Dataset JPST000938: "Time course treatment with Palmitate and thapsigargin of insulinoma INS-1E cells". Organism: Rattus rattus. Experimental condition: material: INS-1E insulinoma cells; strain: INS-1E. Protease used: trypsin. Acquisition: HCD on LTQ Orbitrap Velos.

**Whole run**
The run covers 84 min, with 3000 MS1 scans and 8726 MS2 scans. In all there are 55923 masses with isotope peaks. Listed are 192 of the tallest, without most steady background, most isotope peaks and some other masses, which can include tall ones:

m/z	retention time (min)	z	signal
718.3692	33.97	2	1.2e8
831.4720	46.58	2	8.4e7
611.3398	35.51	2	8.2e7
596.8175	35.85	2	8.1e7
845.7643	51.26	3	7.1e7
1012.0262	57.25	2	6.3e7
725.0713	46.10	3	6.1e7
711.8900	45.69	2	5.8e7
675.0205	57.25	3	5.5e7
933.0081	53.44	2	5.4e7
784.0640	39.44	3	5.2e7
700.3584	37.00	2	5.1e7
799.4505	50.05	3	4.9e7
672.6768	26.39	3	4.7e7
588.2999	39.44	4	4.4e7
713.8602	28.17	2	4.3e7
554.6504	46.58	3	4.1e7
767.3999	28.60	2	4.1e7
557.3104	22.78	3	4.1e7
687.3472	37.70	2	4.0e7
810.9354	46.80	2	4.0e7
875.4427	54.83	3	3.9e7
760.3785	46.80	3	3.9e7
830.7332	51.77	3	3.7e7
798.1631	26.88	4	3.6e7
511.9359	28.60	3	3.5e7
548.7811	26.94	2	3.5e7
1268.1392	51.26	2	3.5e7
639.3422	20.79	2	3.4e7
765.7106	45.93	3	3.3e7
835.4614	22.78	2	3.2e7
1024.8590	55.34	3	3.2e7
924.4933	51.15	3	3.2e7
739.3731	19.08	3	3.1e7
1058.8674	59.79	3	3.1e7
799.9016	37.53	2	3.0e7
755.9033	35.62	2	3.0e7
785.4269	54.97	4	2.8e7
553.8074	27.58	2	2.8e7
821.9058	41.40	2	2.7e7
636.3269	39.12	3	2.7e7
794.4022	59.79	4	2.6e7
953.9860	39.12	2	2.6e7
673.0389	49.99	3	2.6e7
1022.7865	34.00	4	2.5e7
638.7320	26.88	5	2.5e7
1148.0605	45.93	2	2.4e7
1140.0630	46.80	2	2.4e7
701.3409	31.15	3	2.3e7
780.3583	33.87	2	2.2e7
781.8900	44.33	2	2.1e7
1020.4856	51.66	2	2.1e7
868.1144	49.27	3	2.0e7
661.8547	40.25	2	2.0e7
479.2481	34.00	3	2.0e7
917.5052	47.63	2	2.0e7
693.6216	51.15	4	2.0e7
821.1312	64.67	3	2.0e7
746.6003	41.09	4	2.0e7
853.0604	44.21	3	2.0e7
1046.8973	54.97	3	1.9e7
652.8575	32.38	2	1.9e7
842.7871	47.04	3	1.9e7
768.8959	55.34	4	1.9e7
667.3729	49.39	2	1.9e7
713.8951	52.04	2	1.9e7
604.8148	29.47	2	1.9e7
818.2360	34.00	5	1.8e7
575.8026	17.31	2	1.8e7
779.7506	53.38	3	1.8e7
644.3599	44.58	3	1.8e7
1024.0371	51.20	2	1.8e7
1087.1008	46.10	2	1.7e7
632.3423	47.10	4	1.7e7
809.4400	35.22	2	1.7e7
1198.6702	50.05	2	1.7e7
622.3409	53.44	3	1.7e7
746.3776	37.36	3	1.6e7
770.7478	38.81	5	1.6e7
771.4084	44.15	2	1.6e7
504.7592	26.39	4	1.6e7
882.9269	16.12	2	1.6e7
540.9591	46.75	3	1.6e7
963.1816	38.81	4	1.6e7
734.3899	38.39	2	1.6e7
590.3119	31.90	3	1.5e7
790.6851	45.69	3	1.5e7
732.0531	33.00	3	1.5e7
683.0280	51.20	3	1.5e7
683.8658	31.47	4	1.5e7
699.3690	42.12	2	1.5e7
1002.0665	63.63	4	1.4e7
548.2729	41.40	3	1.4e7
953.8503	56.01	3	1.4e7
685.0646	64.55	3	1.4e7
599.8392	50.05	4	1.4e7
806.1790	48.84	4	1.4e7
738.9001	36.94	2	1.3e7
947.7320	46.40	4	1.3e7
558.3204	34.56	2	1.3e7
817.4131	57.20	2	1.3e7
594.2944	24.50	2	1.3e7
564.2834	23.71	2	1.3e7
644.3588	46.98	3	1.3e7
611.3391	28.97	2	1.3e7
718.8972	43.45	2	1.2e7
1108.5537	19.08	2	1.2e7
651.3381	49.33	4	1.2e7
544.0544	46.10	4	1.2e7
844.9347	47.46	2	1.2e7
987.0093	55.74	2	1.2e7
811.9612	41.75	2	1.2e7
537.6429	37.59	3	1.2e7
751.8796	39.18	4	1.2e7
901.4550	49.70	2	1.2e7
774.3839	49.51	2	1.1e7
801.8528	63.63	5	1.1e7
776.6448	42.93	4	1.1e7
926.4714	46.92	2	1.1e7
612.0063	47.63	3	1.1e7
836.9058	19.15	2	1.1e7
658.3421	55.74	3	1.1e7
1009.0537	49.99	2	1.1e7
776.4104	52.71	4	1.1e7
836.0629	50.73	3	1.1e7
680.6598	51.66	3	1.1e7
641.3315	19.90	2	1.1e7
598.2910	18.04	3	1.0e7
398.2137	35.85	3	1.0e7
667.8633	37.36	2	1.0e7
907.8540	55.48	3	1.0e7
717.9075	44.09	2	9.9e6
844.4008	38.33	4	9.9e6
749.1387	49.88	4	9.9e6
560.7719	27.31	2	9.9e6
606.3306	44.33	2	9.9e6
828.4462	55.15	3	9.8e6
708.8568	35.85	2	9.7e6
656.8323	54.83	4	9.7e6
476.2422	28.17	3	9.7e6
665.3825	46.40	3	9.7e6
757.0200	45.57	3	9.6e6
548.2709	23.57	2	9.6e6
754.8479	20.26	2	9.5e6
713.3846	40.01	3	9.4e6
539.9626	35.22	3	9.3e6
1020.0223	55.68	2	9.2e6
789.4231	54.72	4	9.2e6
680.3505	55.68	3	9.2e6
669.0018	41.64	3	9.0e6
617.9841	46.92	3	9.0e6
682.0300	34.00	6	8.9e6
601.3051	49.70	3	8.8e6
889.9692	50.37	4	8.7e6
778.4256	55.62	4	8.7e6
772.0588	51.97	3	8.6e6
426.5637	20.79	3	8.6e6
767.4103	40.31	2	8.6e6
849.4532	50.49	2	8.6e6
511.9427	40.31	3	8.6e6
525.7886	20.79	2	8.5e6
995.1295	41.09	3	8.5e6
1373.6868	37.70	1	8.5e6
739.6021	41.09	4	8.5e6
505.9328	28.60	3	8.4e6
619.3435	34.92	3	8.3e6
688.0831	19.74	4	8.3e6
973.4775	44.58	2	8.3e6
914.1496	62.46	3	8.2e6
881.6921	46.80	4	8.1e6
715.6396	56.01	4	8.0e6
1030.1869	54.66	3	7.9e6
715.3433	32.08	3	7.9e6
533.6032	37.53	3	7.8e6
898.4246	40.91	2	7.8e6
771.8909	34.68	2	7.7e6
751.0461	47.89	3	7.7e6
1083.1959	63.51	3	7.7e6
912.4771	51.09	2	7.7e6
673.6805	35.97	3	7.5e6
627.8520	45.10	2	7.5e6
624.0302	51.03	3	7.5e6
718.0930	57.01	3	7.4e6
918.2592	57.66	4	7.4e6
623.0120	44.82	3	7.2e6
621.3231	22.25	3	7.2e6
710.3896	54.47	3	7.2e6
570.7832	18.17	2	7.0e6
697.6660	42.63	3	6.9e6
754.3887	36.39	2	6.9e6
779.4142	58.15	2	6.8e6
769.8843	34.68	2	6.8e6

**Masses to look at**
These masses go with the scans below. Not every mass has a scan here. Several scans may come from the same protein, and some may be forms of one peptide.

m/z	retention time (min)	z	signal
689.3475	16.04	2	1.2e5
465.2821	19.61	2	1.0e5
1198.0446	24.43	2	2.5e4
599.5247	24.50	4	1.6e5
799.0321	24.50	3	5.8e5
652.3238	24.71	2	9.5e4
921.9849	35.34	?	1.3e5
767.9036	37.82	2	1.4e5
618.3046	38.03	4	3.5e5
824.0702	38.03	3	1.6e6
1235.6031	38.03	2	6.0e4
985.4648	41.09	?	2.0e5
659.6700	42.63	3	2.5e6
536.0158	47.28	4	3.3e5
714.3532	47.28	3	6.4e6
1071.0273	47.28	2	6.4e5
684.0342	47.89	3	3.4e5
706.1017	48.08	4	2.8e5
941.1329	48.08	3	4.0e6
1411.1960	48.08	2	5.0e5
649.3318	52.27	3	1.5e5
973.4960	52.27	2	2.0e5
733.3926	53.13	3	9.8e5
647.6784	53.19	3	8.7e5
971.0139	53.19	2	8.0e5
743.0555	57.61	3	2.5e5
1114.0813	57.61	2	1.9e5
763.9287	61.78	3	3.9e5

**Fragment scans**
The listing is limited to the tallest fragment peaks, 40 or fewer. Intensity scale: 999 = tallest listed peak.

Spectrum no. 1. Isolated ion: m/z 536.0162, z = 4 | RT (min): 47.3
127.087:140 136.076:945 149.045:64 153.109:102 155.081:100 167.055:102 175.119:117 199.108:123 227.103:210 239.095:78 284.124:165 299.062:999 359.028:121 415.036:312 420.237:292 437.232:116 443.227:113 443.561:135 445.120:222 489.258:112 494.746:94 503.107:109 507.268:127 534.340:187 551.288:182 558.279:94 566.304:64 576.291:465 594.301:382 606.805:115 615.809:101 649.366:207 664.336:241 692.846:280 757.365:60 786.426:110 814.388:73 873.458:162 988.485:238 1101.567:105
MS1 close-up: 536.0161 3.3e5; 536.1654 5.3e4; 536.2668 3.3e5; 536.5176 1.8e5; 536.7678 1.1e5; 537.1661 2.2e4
Fragment annotation: {"y1 +R": 175.12, "y4 +FVL": 534.34, "y5 +D": 649.37, "y6 +H": 786.43, "y7 +S": 873.46, "y7^2": 437.23, "y8 +D": 988.49, "y8^2": 494.75, "y9 +I": 1101.57, "y9^2": 551.29, "y10^2 +E": 615.81, "y11^2 +P": 664.34, "y11^3": 443.23, "y12^2 +G": 692.85, "b1 +[iTRAQ8plex]-D": 420.24, "b2 +S": 507.27, "b3 +S": 594.30, "b4 +Y": 757.37, "b5 +G": 814.39, "y10-H2O^2": 606.81, "b2-H2O": 489.26, "b3-H2O": 576.29, "a3": 566.30, "internal-GP-CO": 127.09, "internal-GP": 155.08, "internal-PE-CO": 199.11, "internal-PE": 227.10, "internal-GPE": 284.12, "imm Y": 136.08, "y11^3 13C": 443.56}
Best hit: [iTRAQ8plex]-DSSYGPEIDSHDFVLR
Match confidence: near certain
Protein: CMP-N-acetylneuraminate-beta-galactosamide-alpha-2,3-sialyltransferase 1 (St3gal1, Q6H8N0, Rattus norvegicus)

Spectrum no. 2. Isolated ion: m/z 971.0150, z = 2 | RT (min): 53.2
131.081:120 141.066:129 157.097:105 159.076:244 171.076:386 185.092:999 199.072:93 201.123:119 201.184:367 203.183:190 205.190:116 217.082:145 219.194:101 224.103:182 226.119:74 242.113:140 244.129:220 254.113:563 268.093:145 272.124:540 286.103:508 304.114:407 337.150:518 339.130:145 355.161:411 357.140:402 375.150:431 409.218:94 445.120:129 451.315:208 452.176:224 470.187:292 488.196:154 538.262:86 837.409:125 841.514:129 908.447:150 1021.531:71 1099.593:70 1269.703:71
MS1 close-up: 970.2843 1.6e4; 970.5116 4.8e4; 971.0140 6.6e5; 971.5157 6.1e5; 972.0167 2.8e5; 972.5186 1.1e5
Fragment annotation: {"y1 +K[iTRAQ8plex]": 451.32, "y4 +SFR": 841.51, "y6 +EE": 1099.59, "y8 +GL": 1269.70, "b2 +[Acetyl]-AA": 185.09, "b3 +S": 272.12, "b5 +TD": 488.20, "b3-H2O": 254.11, "b4-H2O": 355.16, "b5-H2O": 470.19, "a2": 157.10, "a3": 244.13, "internal-STD-H2O": 286.10, "internal-STD": 304.11, "internal-ASTD": 375.15}
Best hit: [Acetyl]-AASTDIAGLEESFRK[iTRAQ8plex]
Match confidence: near certain
Protein: Tubulin polymerization-promoting protein family member 3 (Tppp3, Q5PPN5, Rattus norvegicus)

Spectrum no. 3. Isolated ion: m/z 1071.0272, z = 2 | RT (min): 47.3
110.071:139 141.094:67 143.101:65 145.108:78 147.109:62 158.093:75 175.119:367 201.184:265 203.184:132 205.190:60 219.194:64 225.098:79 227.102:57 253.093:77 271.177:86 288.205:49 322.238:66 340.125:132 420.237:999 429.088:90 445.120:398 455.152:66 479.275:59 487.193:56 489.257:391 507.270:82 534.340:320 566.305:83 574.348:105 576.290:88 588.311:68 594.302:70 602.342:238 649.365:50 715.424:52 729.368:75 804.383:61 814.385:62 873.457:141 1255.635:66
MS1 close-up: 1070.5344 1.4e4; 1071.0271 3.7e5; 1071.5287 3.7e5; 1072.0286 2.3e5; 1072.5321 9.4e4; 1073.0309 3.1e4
The same neutral mass as scan 1, in a different charge state and at about the same time. The peaks in common include that scan's b1, b2, b3, b5, y1, y4, y5 and y7.
Fragment annotation: {"y1 +R": 175.12, "y2 +L": 288.21, "y4 +FV": 534.34, "y5 +D": 649.37, "y7 +SH": 873.46, "b1 +[iTRAQ8plex]-D": 420.24, "b2 +S": 507.27, "b3 +S": 594.30, "b5 +YG": 814.39, "y1-NH3": 158.09, "y2-NH3": 271.18, "b2-H2O": 489.26, "b3-H2O": 576.29, "a2": 479.28, "a3": 566.31, "internal-SH": 225.10, "internal-PE": 227.10, "internal-HD": 253.09, "internal-DSH": 340.13, "internal-DSHD": 455.15, "internal-SHDF": 487.19, "imm H": 110.07}
Best hit: [iTRAQ8plex]-DSSYGPEIDSHDFVLR
Match confidence: near certain
Protein: CMP-N-acetylneuraminate-beta-galactosamide-alpha-2,3-sialyltransferase 1 (St3gal1, Q6H8N0, Rattus norvegicus)

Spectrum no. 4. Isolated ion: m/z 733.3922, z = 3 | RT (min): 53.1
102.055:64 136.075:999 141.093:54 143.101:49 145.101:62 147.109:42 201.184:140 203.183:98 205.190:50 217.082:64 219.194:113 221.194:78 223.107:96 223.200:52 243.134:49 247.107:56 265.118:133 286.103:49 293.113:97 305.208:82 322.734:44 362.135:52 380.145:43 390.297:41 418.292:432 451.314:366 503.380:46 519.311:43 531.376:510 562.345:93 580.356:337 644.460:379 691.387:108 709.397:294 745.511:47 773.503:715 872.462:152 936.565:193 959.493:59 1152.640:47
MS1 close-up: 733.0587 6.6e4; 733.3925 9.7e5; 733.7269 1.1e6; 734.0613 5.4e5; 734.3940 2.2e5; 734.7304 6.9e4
Fragment annotation: {"y1 +K[iTRAQ8plex]": 451.31, "y2 +E": 580.36, "y3 +E": 709.40, "y4 +Y": 872.46, "y5 +S": 959.49, "b1 +[iTRAQ8plex]-L": 418.29, "b2 +L": 531.38, "b3 +L": 644.46, "b4 +E": 773.50, "b5 +Y": 936.57, "b7 +TD": 1152.64, "y2-H2O": 562.35, "y3-H2O": 691.39, "a1": 390.30, "a2": 503.38, "a4": 745.51, "internal-TD": 217.08, "internal-LE": 243.13, "internal-YT-H2O": 247.11, "internal-YT": 265.12, "internal-EY": 293.11, "internal-YTD-H2O": 362.14, "internal-YTD": 380.15, "imm E": 102.06, "imm Y": 136.08, "tag ion": 305.21}
Best hit: [iTRAQ8plex]-LLLEYTDSSYEEK[iTRAQ8plex]
Match confidence: near certain
Protein: Glutathione S-transferase Mu 7 (Gstm7, P08009, Rattus norvegicus) (or a close relative)

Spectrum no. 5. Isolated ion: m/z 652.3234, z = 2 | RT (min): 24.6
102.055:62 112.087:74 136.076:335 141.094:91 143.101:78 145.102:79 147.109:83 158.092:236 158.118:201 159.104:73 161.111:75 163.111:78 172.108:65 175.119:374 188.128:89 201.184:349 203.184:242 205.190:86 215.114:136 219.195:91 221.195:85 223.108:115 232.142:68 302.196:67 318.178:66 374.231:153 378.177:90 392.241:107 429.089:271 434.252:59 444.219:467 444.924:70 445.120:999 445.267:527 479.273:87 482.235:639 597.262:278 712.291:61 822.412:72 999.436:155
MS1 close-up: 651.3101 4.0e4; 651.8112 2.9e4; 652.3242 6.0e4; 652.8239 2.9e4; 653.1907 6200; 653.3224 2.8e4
Fragment annotation: {"y1 +R": 175.12, "y2 +G": 232.14, "y4 +SY": 482.24, "y5 +D": 597.26, "y6 +D": 712.29, "b1 +[iTRAQ8plex]-S": 392.24, "b2 +S": 479.27, "b5 +IDD": 822.41, "y1-NH3": 158.09, "y2-NH3": 215.11, "y3-NH3": 378.18, "imm R-NH3": 112.09, "imm Y": 136.08}
Best hit: [iTRAQ8plex]-SSIDDSYGR
Match confidence: near certain
Protein: Trinucleotide repeat containing adaptor 6C (Tnrc6c, D3ZRA6, Rattus norvegicus)

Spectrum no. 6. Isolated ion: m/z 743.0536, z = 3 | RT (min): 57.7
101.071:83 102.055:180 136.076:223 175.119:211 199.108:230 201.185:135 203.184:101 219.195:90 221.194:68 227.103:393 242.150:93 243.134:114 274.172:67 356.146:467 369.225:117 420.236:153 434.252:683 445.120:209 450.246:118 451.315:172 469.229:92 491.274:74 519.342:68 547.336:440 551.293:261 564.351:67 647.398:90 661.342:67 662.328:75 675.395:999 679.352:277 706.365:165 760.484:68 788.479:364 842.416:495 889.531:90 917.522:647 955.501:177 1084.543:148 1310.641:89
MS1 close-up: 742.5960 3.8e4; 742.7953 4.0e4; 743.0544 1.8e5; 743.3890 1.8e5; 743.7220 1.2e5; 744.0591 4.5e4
Fragment annotation: {"y1 +R": 175.12, "y3 +FQ": 450.25, "y4 +T": 551.29, "y5 +Q": 679.35, "y6 +Y": 842.42, "y7 +L": 955.50, "y8 +E": 1084.54, "y10 +PE": 1310.64, "b1 +[iTRAQ8plex]-E": 434.25, "b2 +L": 547.34, "b3 +Q": 675.40, "b4 +L": 788.48, "b5 +E": 917.52, "y5-H2O": 661.34, "y5-NH3": 662.33, "a2": 519.34, "a3": 647.40, "a4": 760.48, "a5": 889.53, "internal-EP-CO": 199.11, "internal-EP": 227.10, "internal-LQ": 242.15, "internal-LE": 243.13, "internal-EPE": 356.15, "internal-LEPE": 469.23, "imm Q": 101.07, "imm E": 102.06, "imm Y": 136.08}
Best hit: [iTRAQ8plex]-ELQLEPEELYQTFQR
Match confidence: near certain
Protein: Elongation factor 2 (Eef2, P05197, Rattus norvegicus)

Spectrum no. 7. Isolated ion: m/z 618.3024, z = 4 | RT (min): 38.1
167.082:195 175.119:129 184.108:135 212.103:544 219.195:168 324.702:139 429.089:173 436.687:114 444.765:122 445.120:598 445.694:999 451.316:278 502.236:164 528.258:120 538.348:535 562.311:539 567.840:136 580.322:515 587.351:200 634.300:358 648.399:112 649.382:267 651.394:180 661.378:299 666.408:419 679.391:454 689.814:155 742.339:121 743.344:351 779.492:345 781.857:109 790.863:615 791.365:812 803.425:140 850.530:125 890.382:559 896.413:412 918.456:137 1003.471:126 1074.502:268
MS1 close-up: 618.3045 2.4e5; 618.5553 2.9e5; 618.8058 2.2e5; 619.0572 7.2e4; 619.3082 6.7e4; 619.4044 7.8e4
Fragment annotation: {"y1 +R": 175.12, "y5": 587.35, "y7 +TD": 803.43, "y8 +D": 918.46, "y9^2 +H": 528.26, "y11^2 +PD": 634.30, "y13^2 +SE": 742.34, "y14^2 +P": 790.86, "y16^2 +PN": 896.41, "b3 +[iTRAQ8plex]-TSS": 580.32, "b4 +V": 679.39, "y12-H2O^2": 689.81, "y14-H2O^2": 781.86, "b3-H2O": 562.31, "b4-H2O": 661.38, "a4": 651.39, "y14^2 13C": 791.37}
Best hit: [iTRAQ8plex]-TSSVPNPSEPDHDTDAVLER
Match confidence: near certain
Protein: Vir like m6A methyltransferase associated (Virma, D3ZKC9, Rattus norvegicus)

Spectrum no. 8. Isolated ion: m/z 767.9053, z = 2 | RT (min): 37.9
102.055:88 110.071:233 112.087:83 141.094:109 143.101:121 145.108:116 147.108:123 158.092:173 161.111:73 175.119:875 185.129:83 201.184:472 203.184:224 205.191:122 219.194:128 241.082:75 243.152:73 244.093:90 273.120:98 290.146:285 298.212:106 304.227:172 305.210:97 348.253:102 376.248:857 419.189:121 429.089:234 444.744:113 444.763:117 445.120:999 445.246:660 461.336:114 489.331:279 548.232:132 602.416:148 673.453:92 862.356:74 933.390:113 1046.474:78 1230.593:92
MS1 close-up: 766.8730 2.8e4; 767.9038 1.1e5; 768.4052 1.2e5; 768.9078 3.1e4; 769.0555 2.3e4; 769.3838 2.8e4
Fragment annotation: {"y1 +R": 175.12, "y2 +D": 290.15, "y3 +E": 419.19, "y4 +E": 548.23, "y7 +ANE": 862.36, "y8 +A": 933.39, "y9 +L": 1046.47, "b1 +[iTRAQ8plex]-A": 376.25, "b2 +L": 489.33, "b3 +L": 602.42, "b4 +A": 673.45, "y1-NH3": 158.09, "y2-NH3": 273.12, "a1": 348.25, "a2": 461.34, "internal-LA": 185.13, "internal-NE": 244.09, "internal-LLA": 298.21, "imm E": 102.06, "imm R-NH3": 112.09, "tag ion": 305.21}
Best hit: [iTRAQ8plex]-ALLAANEEEDR
Match confidence: near certain
Protein: Nucleolar MIF4G domain-containing protein 1 (Nom1, A0A8I6AUC8, Rattus norvegicus)

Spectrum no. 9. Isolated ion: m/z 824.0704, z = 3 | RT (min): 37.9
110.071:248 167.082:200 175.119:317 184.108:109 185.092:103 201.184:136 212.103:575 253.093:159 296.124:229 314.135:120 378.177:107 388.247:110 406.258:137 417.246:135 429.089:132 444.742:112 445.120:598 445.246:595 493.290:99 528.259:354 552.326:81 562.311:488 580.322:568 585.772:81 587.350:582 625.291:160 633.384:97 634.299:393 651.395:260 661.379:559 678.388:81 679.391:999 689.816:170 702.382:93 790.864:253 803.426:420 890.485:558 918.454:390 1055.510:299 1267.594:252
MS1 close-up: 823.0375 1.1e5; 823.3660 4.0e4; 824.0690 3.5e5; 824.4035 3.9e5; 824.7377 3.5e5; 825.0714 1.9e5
The same neutral mass as scan 7, at another charge and at about the same time. The peaks in common include that scan's b4, y1, y5, y7, y8, y9^2, y11^2 and y14^2.
Fragment annotation: {"y1 +R": 175.12, "y3 +LE": 417.25, "y5 +AV": 587.35, "y6 +D": 702.38, "y7 +T": 803.43, "y8 +D": 918.45, "y9 +H": 1055.51, "y9^2": 528.26, "y10^2 +D": 585.77, "y11 +P": 1267.59, "y11^2": 634.30, "y14^2 +PSE": 790.86, "b1 +[iTRAQ8plex]-T": 406.26, "b2 +S": 493.29, "b3 +S": 580.32, "b4 +V": 679.39, "b6 +PN": 890.49, "y11-H2O^2": 625.29, "y12-H2O^2": 689.82, "b3-H2O": 562.31, "b4-H2O": 661.38, "a3": 552.33, "a4": 651.40, "internal-PS-H2O": 167.08, "internal-PN-CO": 184.11, "internal-PS": 185.09, "internal-PN": 212.10, "internal-DH": 253.09, "internal-PSE-H2O": 296.12, "internal-PSE": 314.14, "imm H": 110.07}
Best hit: [iTRAQ8plex]-TSSVPNPSEPDHDTDAVLER
Match confidence: near certain
Protein: Vir like m6A methyltransferase associated (Virma, D3ZKC9, Rattus norvegicus)

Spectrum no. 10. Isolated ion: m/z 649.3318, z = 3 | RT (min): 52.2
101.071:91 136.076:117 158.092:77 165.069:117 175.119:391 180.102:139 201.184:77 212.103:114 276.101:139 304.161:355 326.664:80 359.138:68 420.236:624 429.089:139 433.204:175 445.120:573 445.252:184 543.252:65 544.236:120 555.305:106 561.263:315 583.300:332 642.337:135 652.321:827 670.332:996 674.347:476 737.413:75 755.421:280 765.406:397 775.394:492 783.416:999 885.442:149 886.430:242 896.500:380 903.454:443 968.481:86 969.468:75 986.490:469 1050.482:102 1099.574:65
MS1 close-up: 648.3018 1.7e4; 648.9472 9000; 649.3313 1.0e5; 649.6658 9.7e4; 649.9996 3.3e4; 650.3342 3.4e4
Fragment annotation: {"y1 +R": 175.12, "y2 +E": 304.16, "y3 +E": 433.20, "y4 +Q": 561.26, "y5 +L": 674.35, "y6 +T": 775.39, "y7 +Q": 903.45, "y8 +M[Oxidation]": 1050.48, "b1 +[iTRAQ8plex]-D": 420.24, "b2 +Y": 583.30, "b3 +S": 670.33, "b4 +L": 783.42, "b5 +I": 896.50, "y1-NH3": 158.09, "y4-H2O": 543.25, "y4-NH3": 544.24, "y7-H2O": 885.44, "y7-NH3": 886.43, "y8-CH4SO": 986.49, "y9-CH4SO": 1099.57, "b3-H2O": 652.32, "b4-H2O": 765.41, "a2": 555.31, "a3": 642.34, "a4": 755.42, "internal-M[Oxidation]Q": 276.10, "imm Q": 101.07, "imm Y": 136.08}
Best hit: [iTRAQ8plex]-DYSLIM[Oxidation]QTLQEER
Match confidence: near certain
Protein: Transmembrane and coiled-coil domain family 1 (Tmcc1, D3ZH14, Rattus norvegicus)

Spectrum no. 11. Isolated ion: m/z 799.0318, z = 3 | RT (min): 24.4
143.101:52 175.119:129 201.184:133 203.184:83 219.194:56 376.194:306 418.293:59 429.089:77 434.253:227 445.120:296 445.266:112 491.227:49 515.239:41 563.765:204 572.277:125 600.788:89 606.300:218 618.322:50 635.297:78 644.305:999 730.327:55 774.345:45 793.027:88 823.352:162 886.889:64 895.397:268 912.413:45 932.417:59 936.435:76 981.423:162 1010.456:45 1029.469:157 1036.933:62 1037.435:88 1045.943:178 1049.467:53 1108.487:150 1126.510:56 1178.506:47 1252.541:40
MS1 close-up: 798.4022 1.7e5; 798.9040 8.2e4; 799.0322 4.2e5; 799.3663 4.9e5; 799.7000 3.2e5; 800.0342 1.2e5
Fragment annotation: {"y1 +R": 175.12, "y3 +NS": 376.19, "y4 +D": 491.23, "y11^2": 572.28, "y12^2 +G": 600.79, "y13^2 +S": 644.31, "y15^2 +GD": 730.33, "y18^2 +C[Carbamidomethyl]GL": 895.40, "y20^2 +GD": 981.42, "b1 +[iTRAQ8plex]-E": 434.25, "b3 +GD": 606.30, "b5 +C[Carbamidomethyl]G": 823.35, "b6 +L": 936.44, "b8 +GD": 1108.49, "b10 +SG": 1252.54, "b18^2": 1010.46, "y7-NH3": 774.35, "y9-NH3": 932.42, "y10-NH3": 1029.47, "y10-NH3^2": 515.24, "y11-NH3": 1126.51, "y11-NH3^2": 563.77, "y13-H2O^2": 635.30, "y18-NH3^2": 886.89, "parent-H2O^3": 793.03}
Best hit: [iTRAQ8plex]-EGDC[Carbamidomethyl]GLGDSGPPGTSGRDNSR
Match confidence: near certain
Protein: Carboxypeptidase D (Cpd, Q9JHW1, Rattus norvegicus)

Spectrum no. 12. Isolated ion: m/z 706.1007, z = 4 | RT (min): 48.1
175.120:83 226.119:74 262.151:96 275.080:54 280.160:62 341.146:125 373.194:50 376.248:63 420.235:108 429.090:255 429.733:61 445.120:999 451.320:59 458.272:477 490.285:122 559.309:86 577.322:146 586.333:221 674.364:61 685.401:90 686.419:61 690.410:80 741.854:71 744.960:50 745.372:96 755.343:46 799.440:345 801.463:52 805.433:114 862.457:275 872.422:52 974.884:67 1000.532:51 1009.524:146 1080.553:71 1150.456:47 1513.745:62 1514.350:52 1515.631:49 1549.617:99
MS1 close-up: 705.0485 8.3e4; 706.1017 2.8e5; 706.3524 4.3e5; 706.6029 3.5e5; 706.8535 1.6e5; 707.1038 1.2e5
Fragment annotation: {"y1 +R": 175.12, "y2 +S": 262.15, "y4 +PV": 458.27, "y5 +Q": 586.33, "y6 +V": 685.40, "y7 +N": 799.44, "b1 +[iTRAQ8plex]-A": 376.25, "b2 +N": 490.29, "b3 +S": 577.32, "b4 +L": 690.41, "b5 +D": 805.43, "b6 +G": 862.46, "b7 +F": 1009.52, "b8 +A": 1080.55, "y13-NH3^2": 741.85, "b3-H2O": 559.31, "internal-PQ": 226.12, "internal-NC[Carbamidomethyl]": 275.08, "internal-PQD": 341.15}
Best hit: [iTRAQ8plex]-ANSLDGFAQNC[Carbamidomethyl]PQDSINVQPVSR
Match confidence: near certain
Protein: A-kinase anchor protein SPHKAP (Sphkap, P0C6C0, Rattus norvegicus)

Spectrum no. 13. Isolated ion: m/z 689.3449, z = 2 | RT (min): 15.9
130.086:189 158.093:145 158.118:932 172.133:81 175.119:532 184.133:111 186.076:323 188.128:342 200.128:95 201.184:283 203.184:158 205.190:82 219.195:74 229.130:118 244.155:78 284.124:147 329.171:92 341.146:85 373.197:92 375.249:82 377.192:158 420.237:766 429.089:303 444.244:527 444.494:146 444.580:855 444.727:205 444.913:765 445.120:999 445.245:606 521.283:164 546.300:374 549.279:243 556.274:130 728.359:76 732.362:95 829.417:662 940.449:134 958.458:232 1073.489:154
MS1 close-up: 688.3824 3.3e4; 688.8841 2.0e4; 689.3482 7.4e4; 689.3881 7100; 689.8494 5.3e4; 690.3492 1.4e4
Fragment annotation: {"y1 +R": 175.12, "y6": 546.30, "y8 +GE": 732.36, "y9 +P": 829.42, "y10 +E": 958.46, "b1 +[iTRAQ8plex]-D": 420.24, "b2 +E": 549.28, "y1-NH3": 158.09, "y2-NH3": 229.13, "y7-H2O^2": 329.17, "y10-H2O": 940.45, "a2": 521.28, "internal-EPG": 284.12, "internal-PGEG": 341.15}
Best hit: [iTRAQ8plex]-DEPGEGSGVAR
Match confidence: near certain
Protein: E3 ubiquitin-protein ligase UBR5 (Ubr5, Q62671, Rattus norvegicus)

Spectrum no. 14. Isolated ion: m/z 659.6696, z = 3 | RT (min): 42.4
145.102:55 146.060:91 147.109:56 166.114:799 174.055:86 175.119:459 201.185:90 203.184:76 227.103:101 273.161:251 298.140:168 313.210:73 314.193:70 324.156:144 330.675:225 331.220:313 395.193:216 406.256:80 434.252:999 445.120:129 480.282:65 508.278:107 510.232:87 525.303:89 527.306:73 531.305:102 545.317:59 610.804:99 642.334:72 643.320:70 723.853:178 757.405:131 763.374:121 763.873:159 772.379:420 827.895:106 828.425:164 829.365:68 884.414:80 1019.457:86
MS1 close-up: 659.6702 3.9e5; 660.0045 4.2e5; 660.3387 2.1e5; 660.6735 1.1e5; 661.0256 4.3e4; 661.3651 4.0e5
Fragment annotation: none
Best hit: not identified

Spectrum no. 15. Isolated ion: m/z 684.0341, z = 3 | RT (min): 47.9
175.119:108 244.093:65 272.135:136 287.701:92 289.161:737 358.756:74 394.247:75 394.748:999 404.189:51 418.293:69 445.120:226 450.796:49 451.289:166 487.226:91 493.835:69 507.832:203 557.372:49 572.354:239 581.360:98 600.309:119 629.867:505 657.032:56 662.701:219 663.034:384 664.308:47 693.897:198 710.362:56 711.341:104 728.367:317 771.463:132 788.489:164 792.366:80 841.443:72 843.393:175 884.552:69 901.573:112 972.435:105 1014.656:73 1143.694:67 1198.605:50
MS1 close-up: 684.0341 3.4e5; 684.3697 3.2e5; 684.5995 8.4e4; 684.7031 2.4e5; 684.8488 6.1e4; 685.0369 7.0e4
Fragment annotation: {"y1 +R": 175.12, "y2 +N": 289.16, "y3 +D": 404.19, "y5 +LM[Oxidation]": 664.31, "y6 +Q": 792.37, "b1 +[iTRAQ8plex]-I": 418.29, "b2^2 +R": 287.70, "b4 +VD": 788.49, "b4^2": 394.75, "b5 +I": 901.57, "b5^2": 451.29, "b6 +L": 1014.66, "b6^2": 507.83, "b7 +E": 1143.69, "b7^2": 572.35, "b8^2 +N[Deamidated]": 629.87, "b9^2 +Q": 693.90, "y2-NH3": 272.14, "y4-CH4SO": 487.23, "y5-CH4SO": 600.31, "y6-CH4SO": 728.37, "y7-CH4SO": 843.39, "y8-CH4SO": 972.44, "y10-CH4SO": 1198.61, "b2-NH3": 557.37, "b4-NH3": 771.46, "b5-NH3": 884.55, "parent-CH4SO^3": 662.70, "internal-N[Deamidated]Q": 244.09, "parent-CH4SO^3 13C": 663.03}
Best hit: [iTRAQ8plex]-IRVDILEN[Deamidated]QLM[Oxidation]DNR
Match confidence: near certain
Protein: Glutathione S-transferase Mu 7 (Gstm7, P08009, Rattus norvegicus)

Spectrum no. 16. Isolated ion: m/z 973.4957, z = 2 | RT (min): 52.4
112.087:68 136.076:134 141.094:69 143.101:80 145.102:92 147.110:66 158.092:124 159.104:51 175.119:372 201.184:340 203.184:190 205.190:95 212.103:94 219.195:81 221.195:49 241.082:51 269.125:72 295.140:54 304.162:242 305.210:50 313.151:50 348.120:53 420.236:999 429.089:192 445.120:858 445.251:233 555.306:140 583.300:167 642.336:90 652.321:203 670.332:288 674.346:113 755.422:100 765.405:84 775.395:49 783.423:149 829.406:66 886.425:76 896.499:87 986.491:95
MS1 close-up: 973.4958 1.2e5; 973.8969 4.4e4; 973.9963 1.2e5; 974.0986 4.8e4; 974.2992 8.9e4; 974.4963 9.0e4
Same neutral mass as scan 10, at another charge and at about the same time. Recurring here: scan 10's b2, b3, b4, b5, y1, y2, y5 and y6.
Fragment annotation: {"y1 +R": 175.12, "y2 +E": 304.16, "y5 +LQE": 674.35, "y6 +T": 775.40, "b1 +[iTRAQ8plex]-D": 420.24, "b2 +Y": 583.30, "b3 +S": 670.33, "b4 +L": 783.42, "b5 +I": 896.50, "y1-NH3": 158.09, "y7-NH3": 886.43, "y8-CH4SO": 986.49, "b3-H2O": 652.32, "b4-H2O": 765.41, "a2": 555.31, "a3": 642.34, "a4": 755.42, "imm R-NH3": 112.09, "imm Y": 136.08, "tag ion": 305.21}
Best hit: [iTRAQ8plex]-DYSLIM[Oxidation]QTLQEER
Match confidence: near certain
Protein: Transmembrane and coiled-coil domain family 1 (Tmcc1, D3ZH14, Rattus norvegicus)

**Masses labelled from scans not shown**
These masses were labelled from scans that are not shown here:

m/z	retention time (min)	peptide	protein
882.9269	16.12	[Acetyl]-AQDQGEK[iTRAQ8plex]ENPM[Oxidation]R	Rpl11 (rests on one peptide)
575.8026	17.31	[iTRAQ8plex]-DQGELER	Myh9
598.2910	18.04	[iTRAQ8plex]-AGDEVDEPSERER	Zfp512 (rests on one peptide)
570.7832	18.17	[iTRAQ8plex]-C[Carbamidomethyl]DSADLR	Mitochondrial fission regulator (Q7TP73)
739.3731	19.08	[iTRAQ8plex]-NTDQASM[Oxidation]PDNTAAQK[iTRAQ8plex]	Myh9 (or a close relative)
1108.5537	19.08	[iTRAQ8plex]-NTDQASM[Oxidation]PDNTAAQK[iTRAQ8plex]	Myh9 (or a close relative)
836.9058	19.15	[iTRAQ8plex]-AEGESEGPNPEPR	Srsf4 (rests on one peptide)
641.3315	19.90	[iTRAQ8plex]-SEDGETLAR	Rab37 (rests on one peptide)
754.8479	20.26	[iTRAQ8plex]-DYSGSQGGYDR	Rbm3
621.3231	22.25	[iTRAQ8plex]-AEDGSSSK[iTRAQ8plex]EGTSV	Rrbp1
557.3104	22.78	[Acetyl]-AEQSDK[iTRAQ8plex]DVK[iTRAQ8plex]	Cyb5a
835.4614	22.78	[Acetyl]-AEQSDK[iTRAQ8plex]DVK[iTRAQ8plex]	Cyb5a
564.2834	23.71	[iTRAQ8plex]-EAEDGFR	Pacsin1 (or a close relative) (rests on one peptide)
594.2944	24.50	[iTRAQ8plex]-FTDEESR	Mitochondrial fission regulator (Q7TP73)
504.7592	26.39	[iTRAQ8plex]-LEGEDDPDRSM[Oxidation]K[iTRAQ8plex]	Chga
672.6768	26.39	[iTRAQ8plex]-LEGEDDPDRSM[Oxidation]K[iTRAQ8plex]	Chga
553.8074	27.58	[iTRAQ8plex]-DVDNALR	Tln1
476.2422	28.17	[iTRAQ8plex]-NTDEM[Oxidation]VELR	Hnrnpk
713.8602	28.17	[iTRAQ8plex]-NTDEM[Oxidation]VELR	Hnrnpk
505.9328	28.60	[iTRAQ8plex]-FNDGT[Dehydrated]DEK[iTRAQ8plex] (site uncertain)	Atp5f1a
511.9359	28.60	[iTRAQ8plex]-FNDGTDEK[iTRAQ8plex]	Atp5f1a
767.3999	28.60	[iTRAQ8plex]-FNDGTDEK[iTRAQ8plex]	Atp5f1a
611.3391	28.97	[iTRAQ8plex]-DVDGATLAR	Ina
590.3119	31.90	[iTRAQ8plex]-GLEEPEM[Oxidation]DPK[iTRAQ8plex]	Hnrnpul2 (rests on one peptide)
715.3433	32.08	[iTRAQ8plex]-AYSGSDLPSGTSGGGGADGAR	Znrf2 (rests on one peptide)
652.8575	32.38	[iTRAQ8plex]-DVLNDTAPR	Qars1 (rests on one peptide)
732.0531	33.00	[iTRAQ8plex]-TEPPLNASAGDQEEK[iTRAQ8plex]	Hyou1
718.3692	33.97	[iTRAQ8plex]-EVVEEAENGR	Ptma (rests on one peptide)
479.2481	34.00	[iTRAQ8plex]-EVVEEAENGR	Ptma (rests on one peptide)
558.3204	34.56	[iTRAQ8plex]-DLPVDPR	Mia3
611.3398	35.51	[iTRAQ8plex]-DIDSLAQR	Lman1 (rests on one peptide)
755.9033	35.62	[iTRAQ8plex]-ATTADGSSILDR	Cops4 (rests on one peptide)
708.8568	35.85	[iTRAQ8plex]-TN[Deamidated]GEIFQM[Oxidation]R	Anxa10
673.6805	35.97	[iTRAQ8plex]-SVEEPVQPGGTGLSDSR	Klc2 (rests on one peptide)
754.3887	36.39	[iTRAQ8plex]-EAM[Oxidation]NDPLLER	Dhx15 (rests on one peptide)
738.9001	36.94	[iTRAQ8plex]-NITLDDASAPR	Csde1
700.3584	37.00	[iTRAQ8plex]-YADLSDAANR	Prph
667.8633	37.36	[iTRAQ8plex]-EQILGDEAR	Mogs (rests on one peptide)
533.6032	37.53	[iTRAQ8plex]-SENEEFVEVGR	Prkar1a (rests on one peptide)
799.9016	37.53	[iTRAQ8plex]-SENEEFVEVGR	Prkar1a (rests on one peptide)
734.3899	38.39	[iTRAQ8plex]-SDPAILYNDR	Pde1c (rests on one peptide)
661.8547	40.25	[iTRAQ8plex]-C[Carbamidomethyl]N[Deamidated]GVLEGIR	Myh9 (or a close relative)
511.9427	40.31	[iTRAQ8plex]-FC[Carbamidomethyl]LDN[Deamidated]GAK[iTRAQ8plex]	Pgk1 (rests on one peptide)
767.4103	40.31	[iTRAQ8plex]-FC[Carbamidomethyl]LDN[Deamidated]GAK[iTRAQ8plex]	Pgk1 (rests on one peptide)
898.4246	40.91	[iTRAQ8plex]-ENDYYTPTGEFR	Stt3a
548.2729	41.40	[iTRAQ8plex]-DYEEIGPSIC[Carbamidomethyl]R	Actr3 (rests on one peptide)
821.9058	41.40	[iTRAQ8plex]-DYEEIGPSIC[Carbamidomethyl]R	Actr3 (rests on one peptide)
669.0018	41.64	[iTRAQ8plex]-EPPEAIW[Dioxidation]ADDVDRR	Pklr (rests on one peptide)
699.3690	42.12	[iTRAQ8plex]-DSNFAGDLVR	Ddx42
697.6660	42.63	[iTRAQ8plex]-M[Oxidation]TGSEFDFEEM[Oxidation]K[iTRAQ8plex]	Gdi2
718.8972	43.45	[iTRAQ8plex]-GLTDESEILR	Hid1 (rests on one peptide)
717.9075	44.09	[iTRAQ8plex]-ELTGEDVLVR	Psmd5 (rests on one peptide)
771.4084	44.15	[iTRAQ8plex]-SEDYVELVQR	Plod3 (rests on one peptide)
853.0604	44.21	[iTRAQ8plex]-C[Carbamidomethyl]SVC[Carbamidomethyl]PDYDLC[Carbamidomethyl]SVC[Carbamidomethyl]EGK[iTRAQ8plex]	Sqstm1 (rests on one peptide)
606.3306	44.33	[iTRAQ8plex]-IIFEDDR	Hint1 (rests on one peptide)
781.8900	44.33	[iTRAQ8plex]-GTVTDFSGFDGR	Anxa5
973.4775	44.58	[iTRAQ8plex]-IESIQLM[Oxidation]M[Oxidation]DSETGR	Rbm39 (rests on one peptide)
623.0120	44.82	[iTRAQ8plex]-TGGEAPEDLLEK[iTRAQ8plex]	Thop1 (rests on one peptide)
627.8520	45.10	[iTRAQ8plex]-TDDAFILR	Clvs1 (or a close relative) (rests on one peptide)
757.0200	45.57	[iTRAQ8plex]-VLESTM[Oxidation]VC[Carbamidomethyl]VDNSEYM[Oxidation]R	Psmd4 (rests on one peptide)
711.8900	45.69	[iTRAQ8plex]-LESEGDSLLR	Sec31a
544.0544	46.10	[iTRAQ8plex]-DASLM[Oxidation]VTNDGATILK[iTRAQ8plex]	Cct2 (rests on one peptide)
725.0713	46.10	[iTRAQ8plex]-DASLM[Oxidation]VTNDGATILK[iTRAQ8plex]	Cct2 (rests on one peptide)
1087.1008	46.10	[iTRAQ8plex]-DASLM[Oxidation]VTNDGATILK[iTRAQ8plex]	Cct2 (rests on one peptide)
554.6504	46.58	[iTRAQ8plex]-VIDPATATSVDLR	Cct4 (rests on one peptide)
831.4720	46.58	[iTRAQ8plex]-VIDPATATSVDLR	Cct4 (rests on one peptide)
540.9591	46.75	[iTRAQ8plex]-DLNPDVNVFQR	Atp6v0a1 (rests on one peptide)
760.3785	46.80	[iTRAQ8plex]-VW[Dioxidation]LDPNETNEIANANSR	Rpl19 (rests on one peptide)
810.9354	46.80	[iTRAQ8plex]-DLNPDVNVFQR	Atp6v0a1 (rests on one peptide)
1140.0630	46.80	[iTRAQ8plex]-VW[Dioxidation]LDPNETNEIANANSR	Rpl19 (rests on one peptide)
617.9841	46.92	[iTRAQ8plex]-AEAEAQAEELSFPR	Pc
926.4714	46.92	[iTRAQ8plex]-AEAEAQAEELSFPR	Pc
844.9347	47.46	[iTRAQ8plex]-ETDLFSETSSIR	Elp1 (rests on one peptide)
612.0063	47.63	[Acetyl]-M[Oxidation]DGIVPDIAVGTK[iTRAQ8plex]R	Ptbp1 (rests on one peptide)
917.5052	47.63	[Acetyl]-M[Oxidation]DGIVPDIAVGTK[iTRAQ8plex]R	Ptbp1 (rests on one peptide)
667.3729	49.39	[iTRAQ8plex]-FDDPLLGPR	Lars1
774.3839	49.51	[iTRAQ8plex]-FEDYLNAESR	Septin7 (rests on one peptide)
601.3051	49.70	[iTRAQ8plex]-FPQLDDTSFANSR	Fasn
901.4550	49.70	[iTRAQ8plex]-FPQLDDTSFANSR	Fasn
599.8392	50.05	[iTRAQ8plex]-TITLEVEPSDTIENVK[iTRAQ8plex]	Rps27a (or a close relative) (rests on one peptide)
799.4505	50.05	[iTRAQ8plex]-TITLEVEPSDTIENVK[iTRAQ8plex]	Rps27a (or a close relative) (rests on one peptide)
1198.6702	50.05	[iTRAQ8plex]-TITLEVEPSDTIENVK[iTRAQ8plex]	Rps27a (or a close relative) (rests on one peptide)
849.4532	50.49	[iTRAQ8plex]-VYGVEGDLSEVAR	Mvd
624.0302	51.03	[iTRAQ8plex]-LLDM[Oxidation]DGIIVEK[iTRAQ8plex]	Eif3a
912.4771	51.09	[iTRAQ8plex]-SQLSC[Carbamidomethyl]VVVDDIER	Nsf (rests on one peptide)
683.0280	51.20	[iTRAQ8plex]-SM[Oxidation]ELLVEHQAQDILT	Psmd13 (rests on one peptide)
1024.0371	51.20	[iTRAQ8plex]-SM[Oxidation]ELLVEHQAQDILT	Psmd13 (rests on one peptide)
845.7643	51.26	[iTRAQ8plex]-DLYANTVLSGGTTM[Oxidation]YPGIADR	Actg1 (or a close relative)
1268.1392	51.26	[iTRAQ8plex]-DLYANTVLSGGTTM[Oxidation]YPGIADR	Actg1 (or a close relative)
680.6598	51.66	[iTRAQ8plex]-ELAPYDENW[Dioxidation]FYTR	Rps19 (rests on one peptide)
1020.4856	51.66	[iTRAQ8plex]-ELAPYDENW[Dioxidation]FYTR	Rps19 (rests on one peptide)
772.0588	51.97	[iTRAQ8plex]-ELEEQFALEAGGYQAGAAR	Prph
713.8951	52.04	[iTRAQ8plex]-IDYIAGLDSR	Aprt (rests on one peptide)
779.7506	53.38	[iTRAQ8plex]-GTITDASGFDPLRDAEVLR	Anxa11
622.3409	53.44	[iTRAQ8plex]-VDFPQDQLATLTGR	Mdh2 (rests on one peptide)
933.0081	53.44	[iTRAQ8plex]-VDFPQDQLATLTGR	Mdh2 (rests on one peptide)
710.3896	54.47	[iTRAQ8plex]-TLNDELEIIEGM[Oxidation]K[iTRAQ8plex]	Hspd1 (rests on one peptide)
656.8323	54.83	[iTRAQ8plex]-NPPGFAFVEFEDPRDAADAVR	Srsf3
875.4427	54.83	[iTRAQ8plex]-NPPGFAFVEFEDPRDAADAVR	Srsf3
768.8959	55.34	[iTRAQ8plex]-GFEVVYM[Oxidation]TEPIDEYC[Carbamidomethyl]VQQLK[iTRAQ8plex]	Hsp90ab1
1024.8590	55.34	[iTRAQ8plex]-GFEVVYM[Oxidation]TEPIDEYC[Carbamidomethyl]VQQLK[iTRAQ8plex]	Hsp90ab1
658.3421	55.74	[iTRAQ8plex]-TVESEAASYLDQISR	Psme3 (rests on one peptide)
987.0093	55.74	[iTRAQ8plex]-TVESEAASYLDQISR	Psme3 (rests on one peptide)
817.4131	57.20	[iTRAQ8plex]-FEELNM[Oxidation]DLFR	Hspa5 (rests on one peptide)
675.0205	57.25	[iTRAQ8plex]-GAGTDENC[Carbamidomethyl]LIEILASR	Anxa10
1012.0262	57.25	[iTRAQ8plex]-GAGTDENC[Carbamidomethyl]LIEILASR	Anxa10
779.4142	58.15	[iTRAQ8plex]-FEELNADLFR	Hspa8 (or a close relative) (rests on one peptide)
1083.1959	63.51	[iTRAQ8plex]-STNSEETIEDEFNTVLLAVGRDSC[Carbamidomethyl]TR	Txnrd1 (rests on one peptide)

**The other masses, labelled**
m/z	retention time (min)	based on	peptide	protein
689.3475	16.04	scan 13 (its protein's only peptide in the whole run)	[iTRAQ8plex]-DEPGEGSGVAR	Ubr5 (rests on one peptide)
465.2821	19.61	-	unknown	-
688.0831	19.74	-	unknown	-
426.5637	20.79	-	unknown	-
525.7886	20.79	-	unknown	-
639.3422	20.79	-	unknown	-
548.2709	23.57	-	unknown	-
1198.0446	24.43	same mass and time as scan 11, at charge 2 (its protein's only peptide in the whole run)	[iTRAQ8plex]-EGDC[Carbamidomethyl]GLGDSGPPGTSGRDNSR	Cpd (rests on one peptide)
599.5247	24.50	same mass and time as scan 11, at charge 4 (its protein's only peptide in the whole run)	[iTRAQ8plex]-EGDC[Carbamidomethyl]GLGDSGPPGTSGRDNSR	Cpd (rests on one peptide)
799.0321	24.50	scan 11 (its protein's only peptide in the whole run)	[iTRAQ8plex]-EGDC[Carbamidomethyl]GLGDSGPPGTSGRDNSR	Cpd (rests on one peptide)
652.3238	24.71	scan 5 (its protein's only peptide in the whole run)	[iTRAQ8plex]-SSIDDSYGR	Tnrc6c (rests on one peptide)
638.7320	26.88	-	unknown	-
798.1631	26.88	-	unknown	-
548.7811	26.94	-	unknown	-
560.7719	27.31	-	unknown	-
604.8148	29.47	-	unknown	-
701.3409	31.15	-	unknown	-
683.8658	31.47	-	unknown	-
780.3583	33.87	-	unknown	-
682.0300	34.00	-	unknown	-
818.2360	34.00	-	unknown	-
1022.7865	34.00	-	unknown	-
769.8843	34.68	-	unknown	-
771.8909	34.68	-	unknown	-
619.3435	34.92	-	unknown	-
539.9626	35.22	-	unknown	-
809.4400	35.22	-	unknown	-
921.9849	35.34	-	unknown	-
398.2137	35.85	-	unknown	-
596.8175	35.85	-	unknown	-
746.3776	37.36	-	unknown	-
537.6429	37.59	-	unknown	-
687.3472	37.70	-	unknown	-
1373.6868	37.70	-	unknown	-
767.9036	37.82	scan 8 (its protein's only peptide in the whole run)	[iTRAQ8plex]-ALLAANEEEDR	Nom1 (rests on one peptide)
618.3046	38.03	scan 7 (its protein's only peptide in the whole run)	[iTRAQ8plex]-TSSVPNPSEPDHDTDAVLER	Virma (rests on one peptide)
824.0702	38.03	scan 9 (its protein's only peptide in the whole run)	[iTRAQ8plex]-TSSVPNPSEPDHDTDAVLER	Virma (rests on one peptide)
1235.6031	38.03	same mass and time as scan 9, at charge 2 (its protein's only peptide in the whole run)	[iTRAQ8plex]-TSSVPNPSEPDHDTDAVLER	Virma (rests on one peptide)
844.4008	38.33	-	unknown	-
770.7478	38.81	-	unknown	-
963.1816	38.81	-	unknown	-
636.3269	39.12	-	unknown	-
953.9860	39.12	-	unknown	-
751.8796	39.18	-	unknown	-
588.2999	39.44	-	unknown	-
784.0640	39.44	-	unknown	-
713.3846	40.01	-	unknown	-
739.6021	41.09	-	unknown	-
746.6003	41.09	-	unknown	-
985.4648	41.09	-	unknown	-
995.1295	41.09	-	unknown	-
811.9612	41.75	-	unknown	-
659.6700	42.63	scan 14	unknown	-
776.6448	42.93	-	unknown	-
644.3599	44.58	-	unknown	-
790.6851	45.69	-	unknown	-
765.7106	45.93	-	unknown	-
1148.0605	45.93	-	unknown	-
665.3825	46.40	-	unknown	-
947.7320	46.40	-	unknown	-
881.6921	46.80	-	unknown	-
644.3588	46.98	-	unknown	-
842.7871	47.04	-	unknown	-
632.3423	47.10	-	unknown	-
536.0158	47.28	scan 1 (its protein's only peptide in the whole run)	[iTRAQ8plex]-DSSYGPEIDSHDFVLR	St3gal1 (rests on one peptide)
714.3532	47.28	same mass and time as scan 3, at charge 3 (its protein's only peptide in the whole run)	[iTRAQ8plex]-DSSYGPEIDSHDFVLR	St3gal1 (rests on one peptide)
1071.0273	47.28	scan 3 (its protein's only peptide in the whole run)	[iTRAQ8plex]-DSSYGPEIDSHDFVLR	St3gal1 (rests on one peptide)
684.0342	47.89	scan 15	[iTRAQ8plex]-IRVDILEN[Deamidated]QLM[Oxidation]DNR	Gstm7
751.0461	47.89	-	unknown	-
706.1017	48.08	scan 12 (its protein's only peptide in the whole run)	[iTRAQ8plex]-ANSLDGFAQNC[Carbamidomethyl]PQDSINVQPVSR	Sphkap (rests on one peptide)
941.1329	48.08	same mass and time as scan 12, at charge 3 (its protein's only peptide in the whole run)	[iTRAQ8plex]-ANSLDGFAQNC[Carbamidomethyl]PQDSINVQPVSR	Sphkap (rests on one peptide)
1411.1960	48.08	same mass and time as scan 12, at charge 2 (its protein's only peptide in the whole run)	[iTRAQ8plex]-ANSLDGFAQNC[Carbamidomethyl]PQDSINVQPVSR	Sphkap (rests on one peptide)
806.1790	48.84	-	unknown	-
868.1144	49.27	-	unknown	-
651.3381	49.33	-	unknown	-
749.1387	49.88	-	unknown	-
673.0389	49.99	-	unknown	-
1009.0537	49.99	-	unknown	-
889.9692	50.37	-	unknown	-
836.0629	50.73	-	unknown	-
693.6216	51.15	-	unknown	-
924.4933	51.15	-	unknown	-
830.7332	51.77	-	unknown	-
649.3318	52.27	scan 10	[iTRAQ8plex]-DYSLIM[Oxidation]QTLQEER	Tmcc1
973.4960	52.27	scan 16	[iTRAQ8plex]-DYSLIM[Oxidation]QTLQEER	Tmcc1
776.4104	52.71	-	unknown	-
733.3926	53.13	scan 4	[iTRAQ8plex]-LLLEYTDSSYEEK[iTRAQ8plex]	Gstm7 (or a close relative)
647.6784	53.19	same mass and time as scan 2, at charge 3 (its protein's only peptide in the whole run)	[Acetyl]-AASTDIAGLEESFRK[iTRAQ8plex]	Tppp3 (rests on one peptide)
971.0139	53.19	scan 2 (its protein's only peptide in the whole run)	[Acetyl]-AASTDIAGLEESFRK[iTRAQ8plex]	Tppp3 (rests on one peptide)
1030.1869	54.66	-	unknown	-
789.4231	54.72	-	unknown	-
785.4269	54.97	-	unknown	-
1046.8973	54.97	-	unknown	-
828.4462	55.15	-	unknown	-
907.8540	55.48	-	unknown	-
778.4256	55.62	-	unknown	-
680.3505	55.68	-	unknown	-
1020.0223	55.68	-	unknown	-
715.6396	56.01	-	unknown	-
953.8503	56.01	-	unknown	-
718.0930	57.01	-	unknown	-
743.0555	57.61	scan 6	[iTRAQ8plex]-ELQLEPEELYQTFQR	Eef2
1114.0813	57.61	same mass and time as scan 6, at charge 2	[iTRAQ8plex]-ELQLEPEELYQTFQR	Eef2
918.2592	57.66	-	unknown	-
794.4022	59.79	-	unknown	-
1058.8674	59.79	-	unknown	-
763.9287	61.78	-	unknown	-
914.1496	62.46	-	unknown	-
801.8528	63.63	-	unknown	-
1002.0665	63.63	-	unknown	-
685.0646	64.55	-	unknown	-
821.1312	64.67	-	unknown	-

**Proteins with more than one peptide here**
- Scans 4 and 15: 2 peptides of Glutathione S-transferase Mu 7 (Gstm7, P08009, Rattus norvegicus). These scans cover residues 19-31 and 95-108 of its 218 residues. 1 of the peptides could also come from a close relative.